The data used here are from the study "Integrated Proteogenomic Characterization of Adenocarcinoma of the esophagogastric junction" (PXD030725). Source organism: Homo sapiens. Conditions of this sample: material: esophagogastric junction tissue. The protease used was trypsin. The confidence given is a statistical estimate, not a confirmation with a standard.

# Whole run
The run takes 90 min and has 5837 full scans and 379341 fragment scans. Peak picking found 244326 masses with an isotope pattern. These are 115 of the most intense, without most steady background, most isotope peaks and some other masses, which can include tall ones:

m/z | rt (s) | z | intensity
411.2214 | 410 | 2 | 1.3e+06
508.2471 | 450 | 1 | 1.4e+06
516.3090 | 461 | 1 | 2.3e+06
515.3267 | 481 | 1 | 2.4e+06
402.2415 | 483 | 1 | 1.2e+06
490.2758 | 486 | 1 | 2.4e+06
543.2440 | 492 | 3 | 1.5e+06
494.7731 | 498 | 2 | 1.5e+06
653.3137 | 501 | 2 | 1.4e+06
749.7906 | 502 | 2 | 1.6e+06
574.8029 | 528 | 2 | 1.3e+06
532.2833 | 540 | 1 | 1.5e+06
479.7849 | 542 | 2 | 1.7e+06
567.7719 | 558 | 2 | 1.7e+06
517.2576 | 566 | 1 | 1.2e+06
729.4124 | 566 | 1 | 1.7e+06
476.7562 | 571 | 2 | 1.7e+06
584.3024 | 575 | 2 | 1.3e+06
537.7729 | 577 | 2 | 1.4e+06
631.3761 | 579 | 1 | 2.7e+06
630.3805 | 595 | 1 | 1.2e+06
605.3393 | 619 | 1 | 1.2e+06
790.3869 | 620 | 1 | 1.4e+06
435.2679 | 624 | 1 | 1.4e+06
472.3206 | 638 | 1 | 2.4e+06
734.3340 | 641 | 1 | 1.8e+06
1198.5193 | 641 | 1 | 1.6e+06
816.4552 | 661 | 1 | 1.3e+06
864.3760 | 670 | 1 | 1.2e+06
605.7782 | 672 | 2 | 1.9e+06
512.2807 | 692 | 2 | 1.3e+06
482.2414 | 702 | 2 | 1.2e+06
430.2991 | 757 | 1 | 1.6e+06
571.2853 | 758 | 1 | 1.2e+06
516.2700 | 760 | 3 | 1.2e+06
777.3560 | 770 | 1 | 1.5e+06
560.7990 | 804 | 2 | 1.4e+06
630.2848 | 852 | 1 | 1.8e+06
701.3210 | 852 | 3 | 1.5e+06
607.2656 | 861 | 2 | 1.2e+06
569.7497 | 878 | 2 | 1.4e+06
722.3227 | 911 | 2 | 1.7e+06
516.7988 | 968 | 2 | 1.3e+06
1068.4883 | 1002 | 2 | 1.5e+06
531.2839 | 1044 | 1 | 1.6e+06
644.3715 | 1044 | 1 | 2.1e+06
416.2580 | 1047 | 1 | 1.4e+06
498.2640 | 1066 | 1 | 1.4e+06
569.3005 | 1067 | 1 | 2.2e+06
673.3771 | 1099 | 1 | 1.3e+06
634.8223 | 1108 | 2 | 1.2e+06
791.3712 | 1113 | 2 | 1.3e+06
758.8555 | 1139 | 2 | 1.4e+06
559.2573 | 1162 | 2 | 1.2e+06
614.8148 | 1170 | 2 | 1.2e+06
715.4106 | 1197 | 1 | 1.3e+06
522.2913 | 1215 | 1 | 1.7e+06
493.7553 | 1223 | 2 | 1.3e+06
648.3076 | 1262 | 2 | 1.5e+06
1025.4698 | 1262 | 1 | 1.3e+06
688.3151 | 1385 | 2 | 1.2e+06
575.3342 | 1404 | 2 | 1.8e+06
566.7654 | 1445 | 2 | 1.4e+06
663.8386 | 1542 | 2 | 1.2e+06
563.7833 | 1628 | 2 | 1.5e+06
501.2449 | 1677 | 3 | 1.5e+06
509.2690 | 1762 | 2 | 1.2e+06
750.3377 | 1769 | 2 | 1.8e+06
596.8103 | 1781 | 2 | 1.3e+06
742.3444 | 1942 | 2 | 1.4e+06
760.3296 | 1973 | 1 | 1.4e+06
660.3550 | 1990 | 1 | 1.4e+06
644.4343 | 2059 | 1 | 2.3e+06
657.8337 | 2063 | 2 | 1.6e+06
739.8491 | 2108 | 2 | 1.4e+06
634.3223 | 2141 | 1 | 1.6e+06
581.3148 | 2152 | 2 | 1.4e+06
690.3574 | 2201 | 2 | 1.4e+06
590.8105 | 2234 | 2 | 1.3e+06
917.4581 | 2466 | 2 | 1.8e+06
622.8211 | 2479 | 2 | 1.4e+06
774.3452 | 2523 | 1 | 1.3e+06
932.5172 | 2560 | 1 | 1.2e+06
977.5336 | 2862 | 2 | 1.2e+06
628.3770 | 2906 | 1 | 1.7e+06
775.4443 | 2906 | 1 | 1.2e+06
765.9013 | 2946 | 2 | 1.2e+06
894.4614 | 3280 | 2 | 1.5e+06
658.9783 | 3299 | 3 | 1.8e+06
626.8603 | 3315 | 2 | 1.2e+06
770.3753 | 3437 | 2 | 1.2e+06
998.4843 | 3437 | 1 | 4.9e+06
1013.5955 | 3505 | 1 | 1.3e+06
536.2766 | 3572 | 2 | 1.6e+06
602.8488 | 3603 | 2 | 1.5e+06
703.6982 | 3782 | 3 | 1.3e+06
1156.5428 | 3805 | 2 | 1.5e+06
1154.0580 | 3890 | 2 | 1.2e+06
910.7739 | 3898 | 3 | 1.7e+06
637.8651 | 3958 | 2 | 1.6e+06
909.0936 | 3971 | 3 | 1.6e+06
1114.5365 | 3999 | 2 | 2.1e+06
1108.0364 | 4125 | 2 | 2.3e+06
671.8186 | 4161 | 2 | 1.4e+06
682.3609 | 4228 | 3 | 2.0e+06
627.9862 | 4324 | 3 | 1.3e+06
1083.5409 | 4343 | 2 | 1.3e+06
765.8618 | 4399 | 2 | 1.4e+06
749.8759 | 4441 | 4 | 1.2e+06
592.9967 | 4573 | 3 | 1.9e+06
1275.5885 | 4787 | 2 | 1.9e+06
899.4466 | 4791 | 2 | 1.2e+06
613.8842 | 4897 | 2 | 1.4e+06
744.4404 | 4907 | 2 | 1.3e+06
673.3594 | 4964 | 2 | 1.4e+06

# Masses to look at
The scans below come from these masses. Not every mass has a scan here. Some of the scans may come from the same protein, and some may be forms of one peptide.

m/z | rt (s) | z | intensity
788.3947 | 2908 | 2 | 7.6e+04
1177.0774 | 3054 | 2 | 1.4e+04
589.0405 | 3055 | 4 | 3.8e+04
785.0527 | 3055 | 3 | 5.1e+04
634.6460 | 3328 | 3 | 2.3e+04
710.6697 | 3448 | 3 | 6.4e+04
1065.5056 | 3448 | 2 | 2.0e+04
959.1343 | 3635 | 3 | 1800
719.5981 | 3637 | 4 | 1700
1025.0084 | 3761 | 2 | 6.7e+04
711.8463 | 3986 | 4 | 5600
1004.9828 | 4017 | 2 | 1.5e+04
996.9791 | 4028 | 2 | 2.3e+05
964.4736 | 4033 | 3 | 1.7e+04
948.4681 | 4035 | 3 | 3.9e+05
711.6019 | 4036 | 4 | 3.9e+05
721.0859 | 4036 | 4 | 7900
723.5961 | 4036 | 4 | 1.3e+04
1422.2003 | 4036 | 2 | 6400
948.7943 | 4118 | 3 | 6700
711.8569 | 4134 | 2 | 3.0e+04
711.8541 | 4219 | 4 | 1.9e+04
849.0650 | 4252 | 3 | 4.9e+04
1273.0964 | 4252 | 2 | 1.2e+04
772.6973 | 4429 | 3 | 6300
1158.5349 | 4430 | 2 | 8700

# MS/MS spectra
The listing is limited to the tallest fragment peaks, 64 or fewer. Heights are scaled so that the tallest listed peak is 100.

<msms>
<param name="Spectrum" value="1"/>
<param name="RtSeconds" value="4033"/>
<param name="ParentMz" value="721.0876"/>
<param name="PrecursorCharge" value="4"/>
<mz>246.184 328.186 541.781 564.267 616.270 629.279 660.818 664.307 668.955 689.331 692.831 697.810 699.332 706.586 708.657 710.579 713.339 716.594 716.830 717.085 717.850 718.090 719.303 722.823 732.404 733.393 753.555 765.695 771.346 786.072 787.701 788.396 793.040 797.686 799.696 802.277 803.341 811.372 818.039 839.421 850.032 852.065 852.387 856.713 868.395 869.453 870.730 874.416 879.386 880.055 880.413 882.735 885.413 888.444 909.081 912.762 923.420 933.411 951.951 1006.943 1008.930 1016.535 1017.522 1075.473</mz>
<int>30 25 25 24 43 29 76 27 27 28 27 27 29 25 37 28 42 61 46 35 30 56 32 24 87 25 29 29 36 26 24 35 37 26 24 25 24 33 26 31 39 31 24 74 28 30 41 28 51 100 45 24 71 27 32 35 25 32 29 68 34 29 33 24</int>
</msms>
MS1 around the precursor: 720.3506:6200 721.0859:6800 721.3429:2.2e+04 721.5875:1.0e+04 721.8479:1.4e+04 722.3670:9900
Proposed sequence: LDVYLSHNPAGTSVQNMFHWTQAVK and a calcium ion in place of two protons (+37.947 Da), position not fixed by the fragments
Match confidence: low
Runners-up: none in contention
Protein: Gastric triacylglycerol lipase (LIPF, P07098), if the peptide is right
What each peak is:
246.184: y2
716.594: prec-H2O^4
716.830: prec-NH3^4
717.085: prec-NH3^4+i
732.404: y6
788.396: y13^2
839.421: y22^3
869.453: y7
879.386: b23^3
923.420: y24^3
933.411: b17^2
1006.943: b18^2
1016.535: y8
1075.473: b19^2

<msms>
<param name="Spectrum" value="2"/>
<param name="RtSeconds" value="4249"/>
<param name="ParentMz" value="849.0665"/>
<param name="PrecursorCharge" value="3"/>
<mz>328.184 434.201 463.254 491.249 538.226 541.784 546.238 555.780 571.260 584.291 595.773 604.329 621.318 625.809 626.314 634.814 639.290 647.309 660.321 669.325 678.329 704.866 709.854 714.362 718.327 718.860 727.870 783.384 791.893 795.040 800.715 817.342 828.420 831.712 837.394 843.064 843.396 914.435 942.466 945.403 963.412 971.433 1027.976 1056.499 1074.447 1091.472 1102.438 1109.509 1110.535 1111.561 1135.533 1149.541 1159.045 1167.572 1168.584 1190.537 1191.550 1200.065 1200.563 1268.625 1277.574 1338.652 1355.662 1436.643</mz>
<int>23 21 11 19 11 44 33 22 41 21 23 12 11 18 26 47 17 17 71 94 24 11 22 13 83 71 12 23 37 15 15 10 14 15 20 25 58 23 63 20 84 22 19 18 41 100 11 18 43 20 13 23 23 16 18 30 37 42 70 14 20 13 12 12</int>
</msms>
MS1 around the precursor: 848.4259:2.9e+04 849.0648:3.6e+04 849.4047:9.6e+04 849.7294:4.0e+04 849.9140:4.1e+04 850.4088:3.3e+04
Proposed sequence: LDVYLSHNPAGTSVQNMFHWTQ
Match confidence: very high
Runners-up: none in contention
Protein: Gastric triacylglycerol lipase (LIPF, P07098)
What each peak is:
328.184: b3
434.201: y3
463.254: a4
491.249: b4
546.238: y8^2
555.780: b10^2
571.260: y4
584.291: b11^2
595.773: y9^2
604.329: b5
625.809: b12-H2O^2
626.314: b12-H2O^2+i
634.814: b12^2
639.290: y10^2
669.325: b13-H2O^2
678.329: b13^2
718.327: y5
718.860: b14-H2O^2
727.870: b14^2
783.384: b15-NH3^2
791.893: b15^2
828.420: b7
843.064: prec-H2O^3
843.396: prec-NH3^3
914.435: b17^2
942.466: b8
945.403: y7-H2O
963.412: y7
971.433: y17^2
1027.976: y18^2
1056.499: b19^2
1074.447: y8-NH3
1091.472: y8
1109.509: y19^2
1149.541: b20^2
1159.045: y20^2
1167.572: b11
1168.584: b11+i
1190.537: y9
1191.550: b21-NH3^2
1200.065: b21^2
1200.563: b21^2+i
1268.625: b12
1277.574: y10
1355.662: b13

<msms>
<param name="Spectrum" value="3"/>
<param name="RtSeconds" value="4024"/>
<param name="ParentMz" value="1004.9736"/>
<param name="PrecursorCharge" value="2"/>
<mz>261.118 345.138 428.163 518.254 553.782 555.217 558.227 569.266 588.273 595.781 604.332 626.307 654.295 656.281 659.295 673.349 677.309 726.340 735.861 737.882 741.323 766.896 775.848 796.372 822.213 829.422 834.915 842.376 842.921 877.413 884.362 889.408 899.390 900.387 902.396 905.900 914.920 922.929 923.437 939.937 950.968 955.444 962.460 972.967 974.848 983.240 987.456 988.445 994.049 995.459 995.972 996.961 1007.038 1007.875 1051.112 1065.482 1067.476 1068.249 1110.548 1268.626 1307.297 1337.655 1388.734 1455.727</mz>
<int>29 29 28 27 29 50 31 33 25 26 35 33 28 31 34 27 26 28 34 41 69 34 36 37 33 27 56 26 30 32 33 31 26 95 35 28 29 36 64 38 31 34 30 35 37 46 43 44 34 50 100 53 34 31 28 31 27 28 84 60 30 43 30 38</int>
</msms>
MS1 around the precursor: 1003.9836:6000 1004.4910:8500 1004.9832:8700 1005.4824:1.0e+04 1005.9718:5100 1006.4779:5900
Relative to scan 2, this peptide measures about 536.25 Da lighter. The peaks in common include scan 2's b5 and b12. Moved by the same mass: that scan's y8 to 555.217 (y4 here), y9 to 654.295 (y5 here), y10 to 741.323 (y6 here).
Proposed sequence: LDVYLSHNPAGTSVQNM(+15.99)F
Match confidence: low
Runners-up: none in contention
Protein: Gastric triacylglycerol lipase (LIPF, P07098), if the peptide is right
What each peak is:
555.217: y4
604.332: b5
626.307: b12-NH3^2
654.295: y5
673.349: b6-H2O
741.323: y6
842.376: y7
899.390: y8
972.967: prec-CH4SO^2
995.972: prec-H2O^2
1067.476: y10
1110.548: b10
1268.626: b12
1337.655: b13-H2O

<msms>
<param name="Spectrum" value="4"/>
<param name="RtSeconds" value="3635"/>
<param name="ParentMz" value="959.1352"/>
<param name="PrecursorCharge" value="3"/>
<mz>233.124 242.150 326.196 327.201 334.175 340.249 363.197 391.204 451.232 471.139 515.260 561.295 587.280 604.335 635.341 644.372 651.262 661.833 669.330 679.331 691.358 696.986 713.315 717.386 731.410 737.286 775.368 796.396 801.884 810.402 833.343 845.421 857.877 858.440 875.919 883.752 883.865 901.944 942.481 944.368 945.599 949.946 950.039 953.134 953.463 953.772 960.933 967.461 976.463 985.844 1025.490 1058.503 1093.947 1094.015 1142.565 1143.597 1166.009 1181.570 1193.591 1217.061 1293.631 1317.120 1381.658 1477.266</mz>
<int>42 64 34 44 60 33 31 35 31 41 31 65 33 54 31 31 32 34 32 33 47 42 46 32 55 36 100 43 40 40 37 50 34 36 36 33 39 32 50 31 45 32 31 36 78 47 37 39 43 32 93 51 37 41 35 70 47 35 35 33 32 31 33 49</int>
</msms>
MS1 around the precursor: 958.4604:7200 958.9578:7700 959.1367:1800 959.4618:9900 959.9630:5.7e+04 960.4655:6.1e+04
Proposed sequence: no confident match

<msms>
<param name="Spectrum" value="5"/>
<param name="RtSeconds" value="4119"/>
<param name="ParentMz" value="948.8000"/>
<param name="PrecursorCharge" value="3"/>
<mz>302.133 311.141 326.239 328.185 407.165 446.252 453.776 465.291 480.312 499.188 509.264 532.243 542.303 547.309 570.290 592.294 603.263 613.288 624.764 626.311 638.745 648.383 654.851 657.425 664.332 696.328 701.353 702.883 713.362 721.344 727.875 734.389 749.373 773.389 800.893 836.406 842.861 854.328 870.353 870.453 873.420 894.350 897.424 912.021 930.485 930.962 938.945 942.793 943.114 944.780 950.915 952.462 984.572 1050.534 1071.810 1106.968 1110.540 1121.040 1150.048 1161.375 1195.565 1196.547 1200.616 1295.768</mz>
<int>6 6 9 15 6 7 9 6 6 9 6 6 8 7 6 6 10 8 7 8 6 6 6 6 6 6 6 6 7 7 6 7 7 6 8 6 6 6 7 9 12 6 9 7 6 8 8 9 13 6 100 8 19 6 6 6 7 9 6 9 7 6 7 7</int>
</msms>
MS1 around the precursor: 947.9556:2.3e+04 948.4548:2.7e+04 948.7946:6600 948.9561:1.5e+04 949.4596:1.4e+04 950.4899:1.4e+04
Relative to scan 2, the neutral mass is about 299.20 Da heavier. Shared peaks include that scan's b3 and b14^2. Moved by the same mass, divided by the ion's charge: scan 2's y4 to 870.453 (y7 here), y17^2 to 1121.040 (y20^2 here).
Proposed sequence: LDVYLSHNPAGTSVQNMFHWTQ(+0.98)AVK
Match confidence: low
Runners-up: none in contention
Protein: Gastric triacylglycerol lipase (LIPF, P07098), if the peptide is right
What each peak is:
328.185: b3
446.252: y4
509.264: y8^2
547.309: y5
626.311: b12-NH3^2
727.875: b14^2
870.453: y7
942.793: prec-H2O^3
943.114: prec-NH3^3
1110.540: b10
1121.040: y20^2

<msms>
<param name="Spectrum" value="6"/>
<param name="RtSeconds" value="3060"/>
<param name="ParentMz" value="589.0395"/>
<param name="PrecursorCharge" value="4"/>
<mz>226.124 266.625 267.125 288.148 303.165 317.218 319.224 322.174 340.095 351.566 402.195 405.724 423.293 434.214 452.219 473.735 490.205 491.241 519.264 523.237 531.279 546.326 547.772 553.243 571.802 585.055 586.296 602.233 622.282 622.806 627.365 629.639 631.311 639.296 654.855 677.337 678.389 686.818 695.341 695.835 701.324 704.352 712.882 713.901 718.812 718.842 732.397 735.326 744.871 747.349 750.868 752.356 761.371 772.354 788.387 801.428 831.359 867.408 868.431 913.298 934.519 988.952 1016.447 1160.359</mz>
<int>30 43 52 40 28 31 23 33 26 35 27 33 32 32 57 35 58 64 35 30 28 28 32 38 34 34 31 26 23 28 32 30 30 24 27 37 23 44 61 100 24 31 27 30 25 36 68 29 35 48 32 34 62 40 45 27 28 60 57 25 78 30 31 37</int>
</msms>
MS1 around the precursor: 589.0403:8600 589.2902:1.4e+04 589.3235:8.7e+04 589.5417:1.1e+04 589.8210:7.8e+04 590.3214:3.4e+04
Proposed sequence: LSHNPAGTSVQNMFHWTQAVK
Match confidence: very high
Runners-up: none in contention
Protein: Gastric triacylglycerol lipase (LIPF, P07098)
What each peak is:
266.625: b5-NH3^2
317.218: y3
434.214: b4-H2O
452.219: b4
473.735: b10-H2O^2
546.326: y5
622.806: y10-NH3^2
631.311: y10^2
677.337: b7
686.818: y11-NH3^2
695.341: y11^2
732.397: y6
744.871: y12^2
747.349: y20^3
761.371: b8-NH3
788.387: y13^2
867.408: y15^2

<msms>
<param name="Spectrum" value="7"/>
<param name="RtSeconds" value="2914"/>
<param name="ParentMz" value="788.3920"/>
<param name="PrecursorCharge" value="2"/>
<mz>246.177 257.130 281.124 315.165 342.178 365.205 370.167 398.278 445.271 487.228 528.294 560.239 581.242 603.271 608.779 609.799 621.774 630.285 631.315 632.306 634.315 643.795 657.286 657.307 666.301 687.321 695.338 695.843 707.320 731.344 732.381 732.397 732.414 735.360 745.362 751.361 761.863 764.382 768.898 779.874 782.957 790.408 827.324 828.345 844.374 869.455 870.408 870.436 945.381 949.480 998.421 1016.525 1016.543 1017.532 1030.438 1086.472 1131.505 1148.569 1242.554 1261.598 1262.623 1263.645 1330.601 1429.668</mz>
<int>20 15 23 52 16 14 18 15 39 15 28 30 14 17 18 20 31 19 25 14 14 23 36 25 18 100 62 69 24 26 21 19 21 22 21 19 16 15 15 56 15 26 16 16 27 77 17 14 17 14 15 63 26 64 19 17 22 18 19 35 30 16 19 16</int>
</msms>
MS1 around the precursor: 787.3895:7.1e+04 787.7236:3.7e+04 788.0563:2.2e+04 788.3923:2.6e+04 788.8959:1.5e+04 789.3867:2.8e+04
Relative to scan 6, the neutral mass is about 777.36 Da lighter. Recurring here: scan 6's y6, y10^2 and y11^2.
Proposed sequence: SVQNMFHWTQAVK
Match confidence: very high
Runners-up: none in contention
Protein: Gastric triacylglycerol lipase (LIPF, P07098)
What each peak is:
246.177: y2
315.165: b3
342.178: int VQN
445.271: y4
487.228: int WTQA
560.239: b5
621.774: b10-NH3^2
630.285: b10^2
631.315: y10^2
657.286: b11-NH3^2
695.338: y11^2
695.843: y11^2+i
707.320: b6
732.397: y6
779.874: prec-NH3^2
844.374: b7
869.455: y7
1016.525: y8
1017.532: y8+i
1030.438: b8
1131.505: b9
1242.554: b10-NH3
1261.598: y10
1330.601: b11
1429.668: b12

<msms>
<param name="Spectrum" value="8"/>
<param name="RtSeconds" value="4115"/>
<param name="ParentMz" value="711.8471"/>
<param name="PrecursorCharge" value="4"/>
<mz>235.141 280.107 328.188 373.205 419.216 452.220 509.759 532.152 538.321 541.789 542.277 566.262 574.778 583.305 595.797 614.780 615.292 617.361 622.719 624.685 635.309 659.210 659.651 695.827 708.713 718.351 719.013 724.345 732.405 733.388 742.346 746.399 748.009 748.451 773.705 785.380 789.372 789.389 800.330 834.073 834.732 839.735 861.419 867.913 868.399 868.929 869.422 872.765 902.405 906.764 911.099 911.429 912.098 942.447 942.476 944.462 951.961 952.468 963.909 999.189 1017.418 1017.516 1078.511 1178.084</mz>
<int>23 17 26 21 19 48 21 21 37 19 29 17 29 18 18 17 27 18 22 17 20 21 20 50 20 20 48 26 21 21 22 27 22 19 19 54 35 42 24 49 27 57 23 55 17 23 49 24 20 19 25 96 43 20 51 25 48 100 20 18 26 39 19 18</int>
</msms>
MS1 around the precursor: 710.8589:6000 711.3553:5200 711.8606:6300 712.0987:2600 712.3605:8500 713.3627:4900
Compared with scan 2, this peptide measures about 299.18 Da heavier. The peaks in common include that scan's b3 and b8. Moved by the same mass, divided by the ion's charge: that scan's y3 to 733.388 (y6 here), y5 to 1017.516 (y8 here), y8^2 to 695.827 (y11^2 here).
Proposed sequence: LDVYLSHNPAGTSVQNMFHWTQ(+0.98)AVK
Match confidence: moderate
Runners-up: none in contention
Protein: Gastric triacylglycerol lipase (LIPF, P07098), if the peptide is right
What each peak is:
328.188: b3
566.262: y9-NH3^2
574.778: y9^2
695.827: y11^2
733.388: y6
785.380: y21^3
839.735: y22^3
867.913: y15^2
872.765: y23^3
911.099: y24^3
942.476: b8
951.961: y17^2
952.468: y17^2+i
1017.516: y8

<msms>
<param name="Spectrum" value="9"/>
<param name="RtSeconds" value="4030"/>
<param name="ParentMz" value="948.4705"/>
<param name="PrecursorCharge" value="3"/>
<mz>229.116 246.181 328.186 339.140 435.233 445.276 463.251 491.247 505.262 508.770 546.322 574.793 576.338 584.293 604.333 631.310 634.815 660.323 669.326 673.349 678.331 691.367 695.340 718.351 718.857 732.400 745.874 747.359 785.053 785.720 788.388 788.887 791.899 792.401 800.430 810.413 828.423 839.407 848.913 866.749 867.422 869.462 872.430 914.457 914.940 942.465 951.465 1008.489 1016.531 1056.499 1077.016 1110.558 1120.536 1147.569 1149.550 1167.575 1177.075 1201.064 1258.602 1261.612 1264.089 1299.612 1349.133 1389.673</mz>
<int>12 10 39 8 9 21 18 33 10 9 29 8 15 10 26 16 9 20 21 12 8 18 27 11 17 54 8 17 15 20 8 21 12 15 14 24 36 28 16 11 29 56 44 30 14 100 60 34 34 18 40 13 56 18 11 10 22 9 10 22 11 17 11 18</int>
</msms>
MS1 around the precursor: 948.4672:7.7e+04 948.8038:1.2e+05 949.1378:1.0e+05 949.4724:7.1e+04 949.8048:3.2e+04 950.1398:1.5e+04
Compared with scan 2, the neutral mass is about 298.21 Da heavier. The peaks in common include scan 2's b8, b11, b11^2, b12^2, b13^2, b15^2, b19^2 and b20^2. Moved by the same mass: scan 2's y3 to 732.400 (y6 here), y4 to 869.462 (y7 here), y5 to 1016.531 (y8 here), y7 to 1261.612 (y10 here), y8 to 1389.673 (y11 here).
Proposed sequence: LDVYLSHNPAGTSVQNMFHWTQAVK
Match confidence: very high
Runners-up: none in contention
Protein: Gastric triacylglycerol lipase (LIPF, P07098)
What each peak is:
229.116: b2
246.181: y2
328.186: b3
339.140: int SHN
435.233: y7^2
445.276: y4
463.251: a4
491.247: b4
508.770: y8^2
546.322: y5
576.338: a5
584.293: b11^2
604.333: b5
631.310: y10^2
634.815: b12^2
669.326: b13-H2O^2
673.349: b6-H2O
678.331: b13^2
691.367: b6
695.340: y11^2
718.857: b14-H2O^2
732.400: y6
788.388: y13^2
791.899: b15^2
792.401: b15^2+i
800.430: a7
810.413: b7-H2O
828.423: b7
839.407: y22^3
848.913: b16^2
867.422: y15^2
869.462: y7
872.430: y23^3
942.465: b8
951.465: y17^2
1008.489: y18^2
1016.531: y8
1056.499: b19^2
1077.016: y19^2
1110.558: b10
1120.536: y20^2
1147.569: y9
1149.550: b20^2
1167.575: b11
1177.075: y21^2
1258.602: y22^2
1261.612: y10
1264.089: b22^2
1299.612: b23^2
1349.133: b24^2
1389.673: y11

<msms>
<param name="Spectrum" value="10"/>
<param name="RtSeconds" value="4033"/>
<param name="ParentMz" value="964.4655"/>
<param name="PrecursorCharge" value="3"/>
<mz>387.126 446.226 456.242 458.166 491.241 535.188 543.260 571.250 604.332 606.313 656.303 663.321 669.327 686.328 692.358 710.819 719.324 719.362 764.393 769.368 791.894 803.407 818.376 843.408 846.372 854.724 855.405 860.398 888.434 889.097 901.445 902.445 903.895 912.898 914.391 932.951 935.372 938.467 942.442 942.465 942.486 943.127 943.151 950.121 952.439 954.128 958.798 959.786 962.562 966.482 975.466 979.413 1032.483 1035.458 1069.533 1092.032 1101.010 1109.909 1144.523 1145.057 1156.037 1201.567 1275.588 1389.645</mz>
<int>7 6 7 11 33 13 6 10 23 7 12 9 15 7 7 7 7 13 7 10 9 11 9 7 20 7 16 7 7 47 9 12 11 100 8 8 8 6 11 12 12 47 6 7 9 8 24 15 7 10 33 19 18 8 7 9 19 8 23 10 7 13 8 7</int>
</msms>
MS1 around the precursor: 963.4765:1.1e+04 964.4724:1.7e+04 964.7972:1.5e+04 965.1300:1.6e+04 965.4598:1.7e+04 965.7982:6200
Proposed sequence: LDVYLSHNPAGTSVQNM(+15.99)FHW(+31.99)TQAVK
Match confidence: very low
Runners-up: none in contention
Protein: Gastric triacylglycerol lipase (LIPF, P07098), if the peptide is right
What each peak is:
491.241: b4
604.332: b5
669.327: b13-H2O^2
710.819: y11-NH3^2
719.324: y11^2
719.362: b14-NH3^2
764.393: y6
791.894: b15^2
855.405: y22^3
901.445: y7
942.465: b8
943.127: prec-CH4SO^3
958.798: prec-NH3^3
975.466: y17^2
1032.483: y18^2
1101.010: y19^2
1144.523: y20^2
1389.645: y24^2

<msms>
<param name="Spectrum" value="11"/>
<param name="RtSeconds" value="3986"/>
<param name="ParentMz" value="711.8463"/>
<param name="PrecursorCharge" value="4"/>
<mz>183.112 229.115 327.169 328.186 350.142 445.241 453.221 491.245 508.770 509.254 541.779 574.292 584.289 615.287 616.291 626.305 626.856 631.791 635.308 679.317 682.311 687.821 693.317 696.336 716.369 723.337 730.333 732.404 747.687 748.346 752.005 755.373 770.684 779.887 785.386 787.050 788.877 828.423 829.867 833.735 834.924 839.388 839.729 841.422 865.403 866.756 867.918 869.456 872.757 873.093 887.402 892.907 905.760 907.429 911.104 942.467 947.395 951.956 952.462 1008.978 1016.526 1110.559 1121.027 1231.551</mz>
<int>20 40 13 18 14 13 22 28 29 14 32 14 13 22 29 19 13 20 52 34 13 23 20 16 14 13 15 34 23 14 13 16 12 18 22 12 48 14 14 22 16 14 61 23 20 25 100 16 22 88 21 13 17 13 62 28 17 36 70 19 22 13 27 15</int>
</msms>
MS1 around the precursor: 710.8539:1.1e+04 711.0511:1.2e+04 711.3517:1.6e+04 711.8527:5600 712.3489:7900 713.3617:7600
Relative to scan 9, the neutral mass is about 0.97 Da heavier. Shared peaks include that scan's b7, b8, b10, b11^2, y6, y7, y8 and y8^2. Moved by the same mass, divided by the ion's charge: that scan's y10^2 to 631.791, y13^2 to 788.877, y15^2 to 867.918, y17^2 to 951.956, y18^2 to 1008.978.
Proposed sequence: LDVYLSHNPAGTSVQN(+0.98)MFHWTQAVK
Match confidence: moderate
Runners-up: LDVYLSHNPAGTSVQ(+0.98)NMFHWTQAVK, very low
The doubt is over which residue is modified.
Protein: Gastric triacylglycerol lipase (LIPF, P07098)
What each peak is (top candidate):
229.115: b2
328.186: b3
491.245: b4
508.770: y8^2
574.292: y9^2
584.289: b11^2
626.305: b12-NH3^2
631.791: y10^2
732.404: y6
747.687: y20^3
779.887: y13-H2O^2
785.386: y21^3
788.877: y13^2
828.423: b7
839.729: y22^3
867.918: y15^2
869.456: y7
872.757: y23^3
911.104: y24^3
942.467: b8
951.956: y17^2
952.462: y17^2+i
1008.978: y18^2
1016.526: y8
1110.559: b10
1121.027: y20^2

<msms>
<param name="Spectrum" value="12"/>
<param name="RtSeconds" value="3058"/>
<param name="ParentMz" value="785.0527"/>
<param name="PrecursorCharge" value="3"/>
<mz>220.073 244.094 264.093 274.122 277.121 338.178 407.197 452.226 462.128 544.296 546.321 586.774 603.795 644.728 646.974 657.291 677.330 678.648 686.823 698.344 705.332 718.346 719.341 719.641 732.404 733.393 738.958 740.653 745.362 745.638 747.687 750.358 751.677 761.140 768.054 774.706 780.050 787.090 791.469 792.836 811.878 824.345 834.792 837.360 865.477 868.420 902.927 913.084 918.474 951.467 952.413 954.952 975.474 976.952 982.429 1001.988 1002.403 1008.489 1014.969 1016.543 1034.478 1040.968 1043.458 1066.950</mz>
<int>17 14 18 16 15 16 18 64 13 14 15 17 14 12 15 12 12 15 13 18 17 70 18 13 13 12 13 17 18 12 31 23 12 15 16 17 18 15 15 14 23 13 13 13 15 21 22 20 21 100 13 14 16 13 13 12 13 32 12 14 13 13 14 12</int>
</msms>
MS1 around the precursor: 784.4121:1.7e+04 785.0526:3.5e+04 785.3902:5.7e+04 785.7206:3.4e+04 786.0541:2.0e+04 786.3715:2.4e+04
Same neutral mass as scan 6, in a different charge state and at about the same time. Recurring here: that scan's b4, b7, y5 and y6.
Proposed sequence: LSHNPAGTSVQNMFHWTQAVK
Match confidence: high
Runners-up: none in contention
Protein: Gastric triacylglycerol lipase (LIPF, P07098)
What each peak is:
338.178: b3
452.226: b4
546.321: y5
603.795: b12^2
677.330: b7
686.823: y11-NH3^2
718.346: y19^3
732.404: y6
902.927: y16^2
951.467: y17^2
954.952: b17^2
1008.489: y18^2
1016.543: y8

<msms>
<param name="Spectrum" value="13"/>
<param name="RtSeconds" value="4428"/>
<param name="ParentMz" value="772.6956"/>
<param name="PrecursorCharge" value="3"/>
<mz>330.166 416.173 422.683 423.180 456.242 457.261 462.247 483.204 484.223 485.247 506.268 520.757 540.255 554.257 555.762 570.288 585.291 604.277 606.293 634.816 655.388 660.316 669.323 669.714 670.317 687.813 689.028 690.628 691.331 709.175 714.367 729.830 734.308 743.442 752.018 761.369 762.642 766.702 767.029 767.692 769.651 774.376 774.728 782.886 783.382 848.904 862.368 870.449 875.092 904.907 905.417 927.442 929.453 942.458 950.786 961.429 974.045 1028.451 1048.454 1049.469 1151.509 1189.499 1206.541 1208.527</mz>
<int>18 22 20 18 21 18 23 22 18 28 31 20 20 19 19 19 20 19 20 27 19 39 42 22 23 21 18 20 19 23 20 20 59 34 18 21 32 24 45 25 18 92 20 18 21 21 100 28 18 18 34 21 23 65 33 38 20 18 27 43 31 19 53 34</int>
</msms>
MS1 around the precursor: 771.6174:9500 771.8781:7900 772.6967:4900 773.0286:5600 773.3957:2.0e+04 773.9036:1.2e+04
Against scan 2, this peptide measures about 229.11 Da lighter. Shared peaks include that scan's b8 and b12^2. Shifted by that mass: that scan's y7 to 734.308 (y5 here), y8 to 862.368 (y6 here), y9 to 961.429 (y7 here), y10 to 1048.454 (y8 here).
Proposed sequence: LDVYLSHNPAGTSVQNMFHW
Match confidence: high
Runners-up: none in contention
Protein: Gastric triacylglycerol lipase (LIPF, P07098)
What each peak is:
416.173: int MFH
423.180: y6-NH3^2
634.816: b12^2
669.323: b13-H2O^2
687.813: y12^2
734.308: y5
766.702: prec-H2O^3
767.029: prec-NH3^3
782.886: b15-H2O^2
783.382: b15-NH3^2
848.904: b16^2
862.368: y6
904.907: y16-NH3^2
905.417: b17-H2O^2
942.458: b8
961.429: y7
1048.454: y8
1189.499: y10-NH3
1206.541: y10

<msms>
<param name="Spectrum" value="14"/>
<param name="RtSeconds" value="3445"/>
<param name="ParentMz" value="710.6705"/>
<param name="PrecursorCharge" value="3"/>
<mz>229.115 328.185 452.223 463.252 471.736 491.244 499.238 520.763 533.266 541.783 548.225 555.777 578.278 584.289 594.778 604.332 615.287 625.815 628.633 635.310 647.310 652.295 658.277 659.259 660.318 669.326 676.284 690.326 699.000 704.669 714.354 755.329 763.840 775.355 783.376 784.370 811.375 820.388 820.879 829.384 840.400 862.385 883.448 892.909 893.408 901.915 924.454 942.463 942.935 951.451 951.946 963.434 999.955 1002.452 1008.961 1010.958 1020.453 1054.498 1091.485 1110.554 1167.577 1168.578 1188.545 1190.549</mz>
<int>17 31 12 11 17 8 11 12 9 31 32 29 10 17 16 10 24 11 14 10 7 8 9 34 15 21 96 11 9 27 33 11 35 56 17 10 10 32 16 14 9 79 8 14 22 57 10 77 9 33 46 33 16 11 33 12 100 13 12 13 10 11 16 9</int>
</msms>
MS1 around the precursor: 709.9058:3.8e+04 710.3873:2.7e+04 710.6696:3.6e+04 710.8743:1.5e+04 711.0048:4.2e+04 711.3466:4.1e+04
Compared with scan 13, this peptide measures about 186.08 Da lighter. Recurring here: scan 13's b8. Moved by the same mass: scan 13's y5 to 548.225 (y4 here), y6 to 676.284 (y5 here), y7 to 775.355 (y6 here), y8 to 862.385 (y7 here), y10 to 1020.453 (y9 here).
Proposed sequence: LDVYLSHNPAGTSVQNMFH
Match confidence: very high
Runners-up: none in contention
Protein: Gastric triacylglycerol lipase (LIPF, P07098)
What each peak is:
229.115: b2
328.185: b3
452.223: int LSHN
463.252: a4
471.736: b8^2
491.244: b4
548.225: y4
555.777: b10^2
584.289: b11^2
594.778: y11^2
604.332: b5
625.815: b12-H2O^2
659.259: y5-NH3
669.326: b13-H2O^2
676.284: y5
704.669: prec-H2O^3
755.329: y14-NH3^2
763.840: y14^2
775.355: y6
783.376: b15-NH3^2
811.375: y15-H2O^2
820.388: y15^2
840.400: b16-NH3^2
862.385: y7
892.909: y16-H2O^2
893.408: y16-NH3^2
901.915: y16^2
924.454: b8-H2O
942.463: b8
942.935: y17-NH3^2
951.451: y17^2
951.946: y17^2+i
963.434: y8
999.955: y18-H2O^2
1002.452: y9-H2O
1008.961: y18^2
1020.453: y9
1091.485: y10
1110.554: b10
1167.577: b11
1168.578: b11+i
1188.545: y11

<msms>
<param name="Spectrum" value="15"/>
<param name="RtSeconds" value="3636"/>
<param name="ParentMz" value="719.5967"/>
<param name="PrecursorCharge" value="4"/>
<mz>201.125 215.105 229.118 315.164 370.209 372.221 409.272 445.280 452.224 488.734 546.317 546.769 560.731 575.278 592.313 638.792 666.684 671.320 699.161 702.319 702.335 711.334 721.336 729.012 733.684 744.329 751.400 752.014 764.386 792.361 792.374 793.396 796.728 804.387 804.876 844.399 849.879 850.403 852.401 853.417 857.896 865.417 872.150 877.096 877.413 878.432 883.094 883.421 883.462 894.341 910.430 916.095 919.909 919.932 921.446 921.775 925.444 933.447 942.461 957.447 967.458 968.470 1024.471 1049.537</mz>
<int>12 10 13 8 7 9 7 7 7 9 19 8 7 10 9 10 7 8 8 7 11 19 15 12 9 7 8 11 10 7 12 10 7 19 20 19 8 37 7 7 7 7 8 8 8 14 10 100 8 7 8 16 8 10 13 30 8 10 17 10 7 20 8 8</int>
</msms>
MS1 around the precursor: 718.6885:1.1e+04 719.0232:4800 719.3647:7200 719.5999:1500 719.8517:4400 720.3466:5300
Relative to scan 9, this peptide measures about 31.97 Da heavier. Shared peaks include that scan's b2, b8, y4 and y5. Shifted by that mass, divided by the ion's charge: that scan's y6 to 764.386, y11^2 to 711.334, y13^2 to 804.387, y15^2 to 883.421, y17^2 to 967.458.
Proposed sequence: LDVYLSHNPAGTSVQNMFHW(+31.99)TQAVK
Match confidence: high
Runners-up: none in contention
Protein: Gastric triacylglycerol lipase (LIPF, P07098)
What each peak is:
201.125: a2
215.105: int DV
229.118: b2
315.164: int SVQ
445.280: y4
452.224: int LSHN
546.317: y5
546.769: b10-H2O^2
575.278: b11-H2O^2
638.792: y10-NH3^2
702.335: y11-H2O^2
711.334: y11^2
729.012: y19^3
764.386: y6
804.387: y13^2
877.413: b23^3
883.094: y23^3
883.421: y15^2
910.430: b24^3
921.446: y24^3
921.775: y24^3+i
925.444: b8-NH3
942.461: b8
967.458: y17^2
1024.471: y18^2

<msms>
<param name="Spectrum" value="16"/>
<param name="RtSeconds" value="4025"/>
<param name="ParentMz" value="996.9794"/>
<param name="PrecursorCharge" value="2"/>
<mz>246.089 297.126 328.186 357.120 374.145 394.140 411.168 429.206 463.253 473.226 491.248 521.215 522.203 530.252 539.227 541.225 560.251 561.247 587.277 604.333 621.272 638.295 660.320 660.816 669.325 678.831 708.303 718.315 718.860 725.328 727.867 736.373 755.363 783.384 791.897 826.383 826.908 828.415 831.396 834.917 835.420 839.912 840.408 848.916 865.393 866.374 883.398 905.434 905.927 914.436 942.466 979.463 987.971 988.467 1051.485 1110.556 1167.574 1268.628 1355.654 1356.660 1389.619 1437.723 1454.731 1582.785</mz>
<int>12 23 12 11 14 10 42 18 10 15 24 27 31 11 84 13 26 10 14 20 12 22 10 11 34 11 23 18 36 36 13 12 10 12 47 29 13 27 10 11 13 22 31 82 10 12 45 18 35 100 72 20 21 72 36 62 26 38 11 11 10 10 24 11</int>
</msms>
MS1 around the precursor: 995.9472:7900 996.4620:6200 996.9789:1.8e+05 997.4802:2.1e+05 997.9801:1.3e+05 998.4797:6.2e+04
Relative to scan 14, this peptide measures about 137.05 Da lighter. Shared peaks include that scan's b3, b4, b5, b8, b10 and b11. Shifted by that mass: that scan's y5 to 539.227 (y4 here), y6 to 638.295 (y5 here), y7 to 725.328 (y6 here), y8 to 826.383 (y7 here), y9 to 883.398 (y8 here).
Proposed sequence: LDVYLSHNPAGTSVQNMF
Match confidence: very high
Runners-up: none in contention
Protein: Gastric triacylglycerol lipase (LIPF, P07098)
What each peak is:
246.089: int NM
297.126: y2
328.186: b3
374.145: int QNM
394.140: y3-NH3
411.168: y3
429.206: int SVQN
463.253: a4
491.248: b4
521.215: y4-H2O
522.203: y4-NH3
539.227: y4
604.333: b5
621.272: y5-NH3
638.295: y5
669.325: b13-H2O^2
708.303: y6-NH3
718.860: b14-H2O^2
725.328: y6
727.867: b14^2
783.384: b15-NH3^2
791.897: b15^2
826.383: y7
828.415: b7
839.912: b16-H2O^2
840.408: b16-NH3^2
848.916: b16^2
865.393: y8-H2O
866.374: y8-NH3
883.398: y8
905.434: b17-H2O^2
905.927: b17-NH3^2
914.436: b17^2
942.466: b8
987.971: prec-H2O^2
988.467: prec-NH3^2
1051.485: y10
1110.556: b10
1167.574: b11
1268.628: b12
1355.654: b13
1356.660: b13+i
1389.619: y13
1454.731: b14
1582.785: b15

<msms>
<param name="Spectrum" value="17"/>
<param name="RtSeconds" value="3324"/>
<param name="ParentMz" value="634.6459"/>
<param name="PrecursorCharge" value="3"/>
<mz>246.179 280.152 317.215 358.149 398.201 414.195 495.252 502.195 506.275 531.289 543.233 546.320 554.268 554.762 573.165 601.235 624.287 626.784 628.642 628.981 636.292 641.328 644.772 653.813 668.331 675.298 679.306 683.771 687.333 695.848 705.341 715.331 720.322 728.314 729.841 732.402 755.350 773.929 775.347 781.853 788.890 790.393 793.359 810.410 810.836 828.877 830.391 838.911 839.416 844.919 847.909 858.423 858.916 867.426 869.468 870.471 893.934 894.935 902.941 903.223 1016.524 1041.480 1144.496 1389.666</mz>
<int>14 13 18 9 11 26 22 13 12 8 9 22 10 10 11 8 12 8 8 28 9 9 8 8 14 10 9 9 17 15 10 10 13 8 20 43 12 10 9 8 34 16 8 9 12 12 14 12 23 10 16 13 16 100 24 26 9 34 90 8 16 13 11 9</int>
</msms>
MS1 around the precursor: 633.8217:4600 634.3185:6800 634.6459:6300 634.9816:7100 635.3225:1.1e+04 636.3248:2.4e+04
Compared with scan 7, this peptide measures about 326.15 Da heavier. The peaks in common include that scan's y2, y6, y7 and y8. Shifted by that mass, divided by the ion's charge: scan 7's b10^2 to 793.359 (b14^2 here).
Proposed sequence: PAGTSVQNMFHWTQAVK
Match confidence: very high
Runners-up: none in contention
Protein: Gastric triacylglycerol lipase (LIPF, P07098)
What each peak is:
246.179: y2
317.215: y3
414.195: b5
495.252: b6-H2O
546.320: y5
624.287: b7-NH3
628.642: prec-H2O^3
641.328: b7
720.322: b13-H2O^2
732.402: y6
793.359: b14^2
828.877: b15^2
830.391: y14-NH3^2
838.911: y14^2
839.416: y14^2+i
858.423: y15-H2O^2
858.916: y15-NH3^2
867.426: y15^2
869.468: y7
870.471: y7+i
893.934: y16-H2O^2
902.941: y16^2
1016.524: y8
1389.666: y11

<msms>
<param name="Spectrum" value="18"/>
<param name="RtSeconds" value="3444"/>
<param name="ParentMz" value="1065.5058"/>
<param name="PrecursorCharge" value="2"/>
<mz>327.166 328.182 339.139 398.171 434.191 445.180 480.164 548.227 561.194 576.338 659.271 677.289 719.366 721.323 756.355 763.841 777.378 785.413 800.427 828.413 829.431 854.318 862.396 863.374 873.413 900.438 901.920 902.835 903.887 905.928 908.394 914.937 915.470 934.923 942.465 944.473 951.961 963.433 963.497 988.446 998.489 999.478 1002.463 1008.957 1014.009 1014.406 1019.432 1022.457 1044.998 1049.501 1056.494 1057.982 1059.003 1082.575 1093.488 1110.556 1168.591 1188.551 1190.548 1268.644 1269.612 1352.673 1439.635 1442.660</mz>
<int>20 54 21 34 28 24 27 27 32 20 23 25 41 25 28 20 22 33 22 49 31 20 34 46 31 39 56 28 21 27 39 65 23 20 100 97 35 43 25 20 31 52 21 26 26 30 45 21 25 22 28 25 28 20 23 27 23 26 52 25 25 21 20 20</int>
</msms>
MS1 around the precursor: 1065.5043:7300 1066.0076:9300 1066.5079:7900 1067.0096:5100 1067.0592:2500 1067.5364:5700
Same neutral mass as scan 14, at another charge and at about the same time. Recurring here: that scan's b10, y4, y7, y8, y11, y14^2, y16^2 and y18^2.
Proposed sequence: LDVYLSHNPAGTSVQNMFH
Match confidence: very high
Runners-up: none in contention
Protein: Gastric triacylglycerol lipase (LIPF, P07098)
What each peak is:
327.166: int PAGT
328.182: b3
339.139: int SHN
434.191: y3
548.227: y4
659.271: y5-NH3
719.366: b14-NH3^2
763.841: y14^2
800.427: a7
828.413: b7
862.396: y7
901.920: y16^2
905.928: b17-NH3^2
942.465: b8
963.433: y8
1002.463: y9-H2O
1008.957: y18^2
1056.494: prec-H2O^2
1110.556: b10
1188.551: y11
1268.644: b12
1439.635: y13

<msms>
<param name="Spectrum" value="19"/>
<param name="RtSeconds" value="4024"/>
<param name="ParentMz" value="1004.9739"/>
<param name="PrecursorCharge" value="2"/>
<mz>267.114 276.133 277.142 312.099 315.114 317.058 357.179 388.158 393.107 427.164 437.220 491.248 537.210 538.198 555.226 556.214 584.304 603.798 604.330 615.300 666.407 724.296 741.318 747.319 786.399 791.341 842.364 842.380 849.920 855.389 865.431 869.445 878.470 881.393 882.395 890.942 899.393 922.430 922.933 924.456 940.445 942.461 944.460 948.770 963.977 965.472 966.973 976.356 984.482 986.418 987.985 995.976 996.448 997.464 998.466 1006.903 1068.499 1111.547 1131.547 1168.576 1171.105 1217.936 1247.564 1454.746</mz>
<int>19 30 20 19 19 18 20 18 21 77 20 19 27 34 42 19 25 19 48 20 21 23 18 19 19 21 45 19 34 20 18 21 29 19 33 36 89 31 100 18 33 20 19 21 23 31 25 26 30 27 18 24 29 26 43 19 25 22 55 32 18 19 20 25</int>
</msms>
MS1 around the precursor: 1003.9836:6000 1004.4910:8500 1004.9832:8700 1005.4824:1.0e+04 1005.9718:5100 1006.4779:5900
Compared with scan 16, this peptide measures about 15.99 Da heavier. The peaks in common include that scan's b4, b5, b8 and b14. Shifted by that mass, divided by the ion's charge: scan 16's b17^2 to 922.430, y3 to 427.164, y4 to 555.226, y6 to 741.318, y7 to 842.364.
Proposed sequence: LDVYLSHNPAGTSVQNM(+15.99)F
Match confidence: very high
Runners-up: none in contention
Protein: Gastric triacylglycerol lipase (LIPF, P07098)
What each peak is:
427.164: y3
491.248: b4
537.210: y4-H2O
538.198: y4-NH3
555.226: y4
584.304: b11^2
604.330: b5
724.296: y6-NH3
741.318: y6
842.364: y7
881.393: y8-H2O
882.395: y16-NH3^2
899.393: y8
922.430: b17^2
924.456: b8-H2O
942.461: b8
995.976: prec-H2O^2
996.448: prec-NH3^2
1454.746: b14

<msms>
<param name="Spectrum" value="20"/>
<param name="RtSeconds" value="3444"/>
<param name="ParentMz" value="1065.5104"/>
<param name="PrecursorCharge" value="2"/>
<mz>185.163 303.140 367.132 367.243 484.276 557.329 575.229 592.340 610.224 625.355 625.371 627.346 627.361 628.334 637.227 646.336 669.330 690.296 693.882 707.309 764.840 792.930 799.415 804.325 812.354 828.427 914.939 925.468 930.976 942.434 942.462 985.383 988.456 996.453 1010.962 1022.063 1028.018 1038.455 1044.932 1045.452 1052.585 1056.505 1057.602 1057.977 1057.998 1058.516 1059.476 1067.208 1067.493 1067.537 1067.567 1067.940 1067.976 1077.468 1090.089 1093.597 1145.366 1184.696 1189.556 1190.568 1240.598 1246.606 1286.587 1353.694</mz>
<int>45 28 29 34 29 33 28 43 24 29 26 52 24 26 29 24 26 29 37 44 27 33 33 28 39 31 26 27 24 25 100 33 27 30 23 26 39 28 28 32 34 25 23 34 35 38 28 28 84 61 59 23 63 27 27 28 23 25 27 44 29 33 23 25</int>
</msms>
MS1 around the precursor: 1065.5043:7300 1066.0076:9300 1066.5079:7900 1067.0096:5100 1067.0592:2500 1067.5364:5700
Proposed sequence: LDVYLSHNPAGTSVQNMFH
Match confidence: very low
Runners-up: none in contention
Protein: Gastric triacylglycerol lipase (LIPF, P07098), if the peptide is right
What each peak is:
303.140: y2
669.330: b13-H2O^2
828.427: b7
942.434: y17-H2O^2
942.462: b8
1056.505: prec-H2O^2

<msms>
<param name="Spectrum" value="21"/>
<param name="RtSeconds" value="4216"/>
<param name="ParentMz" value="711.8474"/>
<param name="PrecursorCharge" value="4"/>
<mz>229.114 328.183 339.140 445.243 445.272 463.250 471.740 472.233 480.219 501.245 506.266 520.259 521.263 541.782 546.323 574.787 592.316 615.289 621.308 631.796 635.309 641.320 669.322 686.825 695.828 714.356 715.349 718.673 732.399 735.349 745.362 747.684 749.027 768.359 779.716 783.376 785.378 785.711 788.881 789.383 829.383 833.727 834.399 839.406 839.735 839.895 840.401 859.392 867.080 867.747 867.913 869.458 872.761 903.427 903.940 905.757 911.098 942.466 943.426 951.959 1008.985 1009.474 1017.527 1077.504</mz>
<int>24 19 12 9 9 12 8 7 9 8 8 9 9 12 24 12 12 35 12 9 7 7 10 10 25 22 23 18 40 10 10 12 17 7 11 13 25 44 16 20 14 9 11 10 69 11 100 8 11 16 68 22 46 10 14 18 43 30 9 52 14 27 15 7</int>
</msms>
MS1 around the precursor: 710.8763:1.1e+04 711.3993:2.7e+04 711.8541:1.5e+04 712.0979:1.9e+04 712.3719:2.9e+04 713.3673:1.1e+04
Against scan 9, this peptide measures about 0.97 Da heavier. Shared peaks include that scan's b2, b3, b8, y4, y5, y6 and y7. Moved by the same mass, divided by the ion's charge: scan 9's y10^2 to 631.796, y11^2 to 695.828, y13^2 to 788.881, y15^2 to 867.913, y17^2 to 951.959.
Proposed sequence: LDVYLSHNPAGTSVQN(+0.98)MFHWTQAVK
Match confidence: moderate
Runners-up: LDVYLSHNPAGTSVQ(+0.98)NMFHWTQAVK, very low
The doubt is over which residue is modified.
Protein: Gastric triacylglycerol lipase (LIPF, P07098), if the peptide is right
What each peak is (top candidate):
229.114: b2
328.183: b3
339.140: int SHN
445.272: y4
463.250: int VYLS
471.740: b8^2
501.245: int YLSH
520.259: b9^2
546.323: y5
631.796: y10^2
669.322: b13-H2O^2
686.825: y11-H2O^2
695.828: y11^2
718.673: y19^3
732.399: y6
745.362: y12^2
747.684: y20^3
783.376: b15-NH3^2
785.378: y21^3
785.711: y21^3+i
788.881: y13^2
789.383: y13^2+i
839.406: y14^2
839.735: y22^3
840.401: b16-H2O^2
859.392: y15-NH3^2
867.080: b23^3
867.913: y15^2
869.458: y7
872.761: y23^3
903.427: y16^2
911.098: y24^3
942.466: b8
943.426: y17-NH3^2
951.959: y17^2
1008.985: y18^2
1077.504: y19^2

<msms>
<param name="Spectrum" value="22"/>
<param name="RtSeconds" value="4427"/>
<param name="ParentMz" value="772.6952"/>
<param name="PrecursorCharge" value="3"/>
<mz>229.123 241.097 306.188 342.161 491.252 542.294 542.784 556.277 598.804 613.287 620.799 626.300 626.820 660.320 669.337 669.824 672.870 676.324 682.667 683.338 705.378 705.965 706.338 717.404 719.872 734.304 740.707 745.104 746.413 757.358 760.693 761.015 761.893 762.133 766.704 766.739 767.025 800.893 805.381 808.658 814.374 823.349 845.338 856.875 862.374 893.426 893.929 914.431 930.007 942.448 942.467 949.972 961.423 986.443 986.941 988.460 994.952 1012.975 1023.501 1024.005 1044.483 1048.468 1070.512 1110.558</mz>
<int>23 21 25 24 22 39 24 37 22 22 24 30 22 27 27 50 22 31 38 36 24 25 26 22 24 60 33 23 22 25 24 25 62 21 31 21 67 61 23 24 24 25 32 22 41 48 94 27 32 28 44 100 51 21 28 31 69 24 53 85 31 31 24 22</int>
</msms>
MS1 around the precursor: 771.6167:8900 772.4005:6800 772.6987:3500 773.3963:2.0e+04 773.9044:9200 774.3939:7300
The same precursor as scan 13 and at about the same time. Recurring here: scan 13's b8, y5, y6, y7 and y8.
Proposed sequence: LDVYLSHNPAGTSVQNMFHW
Match confidence: very high
Runners-up: none in contention
Protein: Gastric triacylglycerol lipase (LIPF, P07098)
What each peak is:
342.161: y2
491.252: b4
626.300: b12-NH3^2
669.337: b13-H2O^2
669.824: b13-NH3^2
734.304: y5
766.704: prec-H2O^3
767.025: prec-NH3^3
845.338: y6-NH3
856.875: y15^2
862.374: y6
914.431: b17^2
942.467: b8
961.423: y7
986.443: y17-NH3^2
986.941: y17-NH3^2+i
994.952: y17^2
1044.483: y18^2
1048.468: y8
1110.558: b10

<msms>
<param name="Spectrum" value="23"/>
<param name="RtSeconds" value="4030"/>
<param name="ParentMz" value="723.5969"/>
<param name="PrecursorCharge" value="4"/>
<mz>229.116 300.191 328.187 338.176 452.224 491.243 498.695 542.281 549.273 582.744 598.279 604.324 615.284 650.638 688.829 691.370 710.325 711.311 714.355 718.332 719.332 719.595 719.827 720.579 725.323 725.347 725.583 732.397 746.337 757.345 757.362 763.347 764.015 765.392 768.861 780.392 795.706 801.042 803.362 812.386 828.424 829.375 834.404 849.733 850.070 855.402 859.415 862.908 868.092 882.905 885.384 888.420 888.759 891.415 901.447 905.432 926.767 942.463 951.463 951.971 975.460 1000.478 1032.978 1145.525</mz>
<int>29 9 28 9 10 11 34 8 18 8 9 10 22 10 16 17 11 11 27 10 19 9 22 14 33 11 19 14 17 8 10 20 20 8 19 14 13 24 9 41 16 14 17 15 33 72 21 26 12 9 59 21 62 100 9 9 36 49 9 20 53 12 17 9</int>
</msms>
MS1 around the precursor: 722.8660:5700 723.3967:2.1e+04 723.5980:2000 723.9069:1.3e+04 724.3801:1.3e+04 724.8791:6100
Compared with scan 15, the neutral mass is about 16.00 Da heavier. Shared peaks include that scan's b2 and b8. Moved by the same mass, divided by the ion's charge: that scan's y11^2 to 719.332, y13^2 to 812.386, y15^2 to 891.415, y17^2 to 975.460, y23^3 to 888.420.
Proposed sequence: LDVYLSHNPAGTSVQNM(+15.99)FHW(+31.99)TQAVK
Match confidence: low
Runners-up: none in contention
Protein: Gastric triacylglycerol lipase (LIPF, P07098), if the peptide is right
What each peak is:
229.116: b2
300.191: a3
328.187: b3
452.224: int LSHN
491.243: b4
598.279: y9^2
604.324: b5
650.638: y17^3
691.370: b6
710.325: y11-H2O^2
719.332: y11^2
763.347: y20^3
768.861: y12^2
801.042: y21^3
803.362: y13-H2O^2
812.386: y13^2
828.424: b7
855.402: y22^3
859.415: y15-CH4SO^2
862.908: y14^2
882.905: y15-NH3^2
888.420: y23^3
888.759: y23^3+i
891.415: y15^2
901.447: y7
926.767: y24^3
942.463: b8
975.460: y17^2

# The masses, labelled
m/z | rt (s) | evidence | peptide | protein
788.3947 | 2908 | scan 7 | SVQNMFHWTQAVK | LIPF
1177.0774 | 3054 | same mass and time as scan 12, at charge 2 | LSHNPAGTSVQNMFHWTQAVK | LIPF
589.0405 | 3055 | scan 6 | LSHNPAGTSVQNMFHWTQAVK | LIPF
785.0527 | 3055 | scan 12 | LSHNPAGTSVQNMFHWTQAVK | LIPF
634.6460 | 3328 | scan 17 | PAGTSVQNMFHWTQAVK | LIPF
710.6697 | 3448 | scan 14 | LDVYLSHNPAGTSVQNMFH | LIPF
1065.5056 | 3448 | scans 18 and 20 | LDVYLSHNPAGTSVQNMFH | LIPF
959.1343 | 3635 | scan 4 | unknown | -
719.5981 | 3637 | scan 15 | LDVYLSHNPAGTSVQNMFHW(+31.99)TQAVK | LIPF
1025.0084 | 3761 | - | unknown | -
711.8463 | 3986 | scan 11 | LDVYLSHNPAGTSVQN(+0.98)MFHWTQAVK (site uncertain) | LIPF
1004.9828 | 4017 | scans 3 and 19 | LDVYLSHNPAGTSVQNM(+15.99)F | LIPF
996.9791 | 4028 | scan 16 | LDVYLSHNPAGTSVQNMF | LIPF
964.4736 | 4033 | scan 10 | LDVYLSHNPAGTSVQNM(+15.99)FHW(+31.99)TQAVK (only a guess) | LIPF, if the peptide is right
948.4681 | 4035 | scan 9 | LDVYLSHNPAGTSVQNMFHWTQAVK | LIPF
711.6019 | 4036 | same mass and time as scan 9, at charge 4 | LDVYLSHNPAGTSVQNMFHWTQAVK | LIPF
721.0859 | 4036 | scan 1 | LDVYLSHNPAGTSVQNMFHWTQAVK plus a calcium ion in place of two protons (+37.947 Da), site not determined (only a guess) | LIPF, if the peptide is right
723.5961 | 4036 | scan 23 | LDVYLSHNPAGTSVQNM(+15.99)FHW(+31.99)TQAVK (uncertain) | LIPF, if the peptide is right
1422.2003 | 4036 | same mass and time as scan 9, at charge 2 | LDVYLSHNPAGTSVQNMFHWTQAVK | LIPF
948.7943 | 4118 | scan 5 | LDVYLSHNPAGTSVQNMFHWTQ(+0.98)AVK (uncertain) | LIPF, if the peptide is right
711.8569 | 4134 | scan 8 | LDVYLSHNPAGTSVQNMFHWTQ(+0.98)AVK (uncertain) | LIPF, if the peptide is right
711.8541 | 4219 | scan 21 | LDVYLSHNPAGTSVQN(+0.98)MFHWTQAVK (uncertain) | LIPF, if the peptide is right
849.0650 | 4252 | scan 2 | LDVYLSHNPAGTSVQNMFHWTQ | LIPF
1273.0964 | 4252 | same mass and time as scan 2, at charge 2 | LDVYLSHNPAGTSVQNMFHWTQ | LIPF
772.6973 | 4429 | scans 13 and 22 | LDVYLSHNPAGTSVQNMFHW | LIPF
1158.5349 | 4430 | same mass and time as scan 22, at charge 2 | LDVYLSHNPAGTSVQNMFHW | LIPF

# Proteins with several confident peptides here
- Scans 2, 6, 7, 9, 11, 12, 13, 14, 15, 16, 17, 18, 19 and 22: 8 peptides of Gastric triacylglycerol lipase (LIPF, P07098). These scans cover residues 275-299 of its 398 residues. Scans 1, 3, 5, 8, 10, 20, 21 and 23 may belong here too.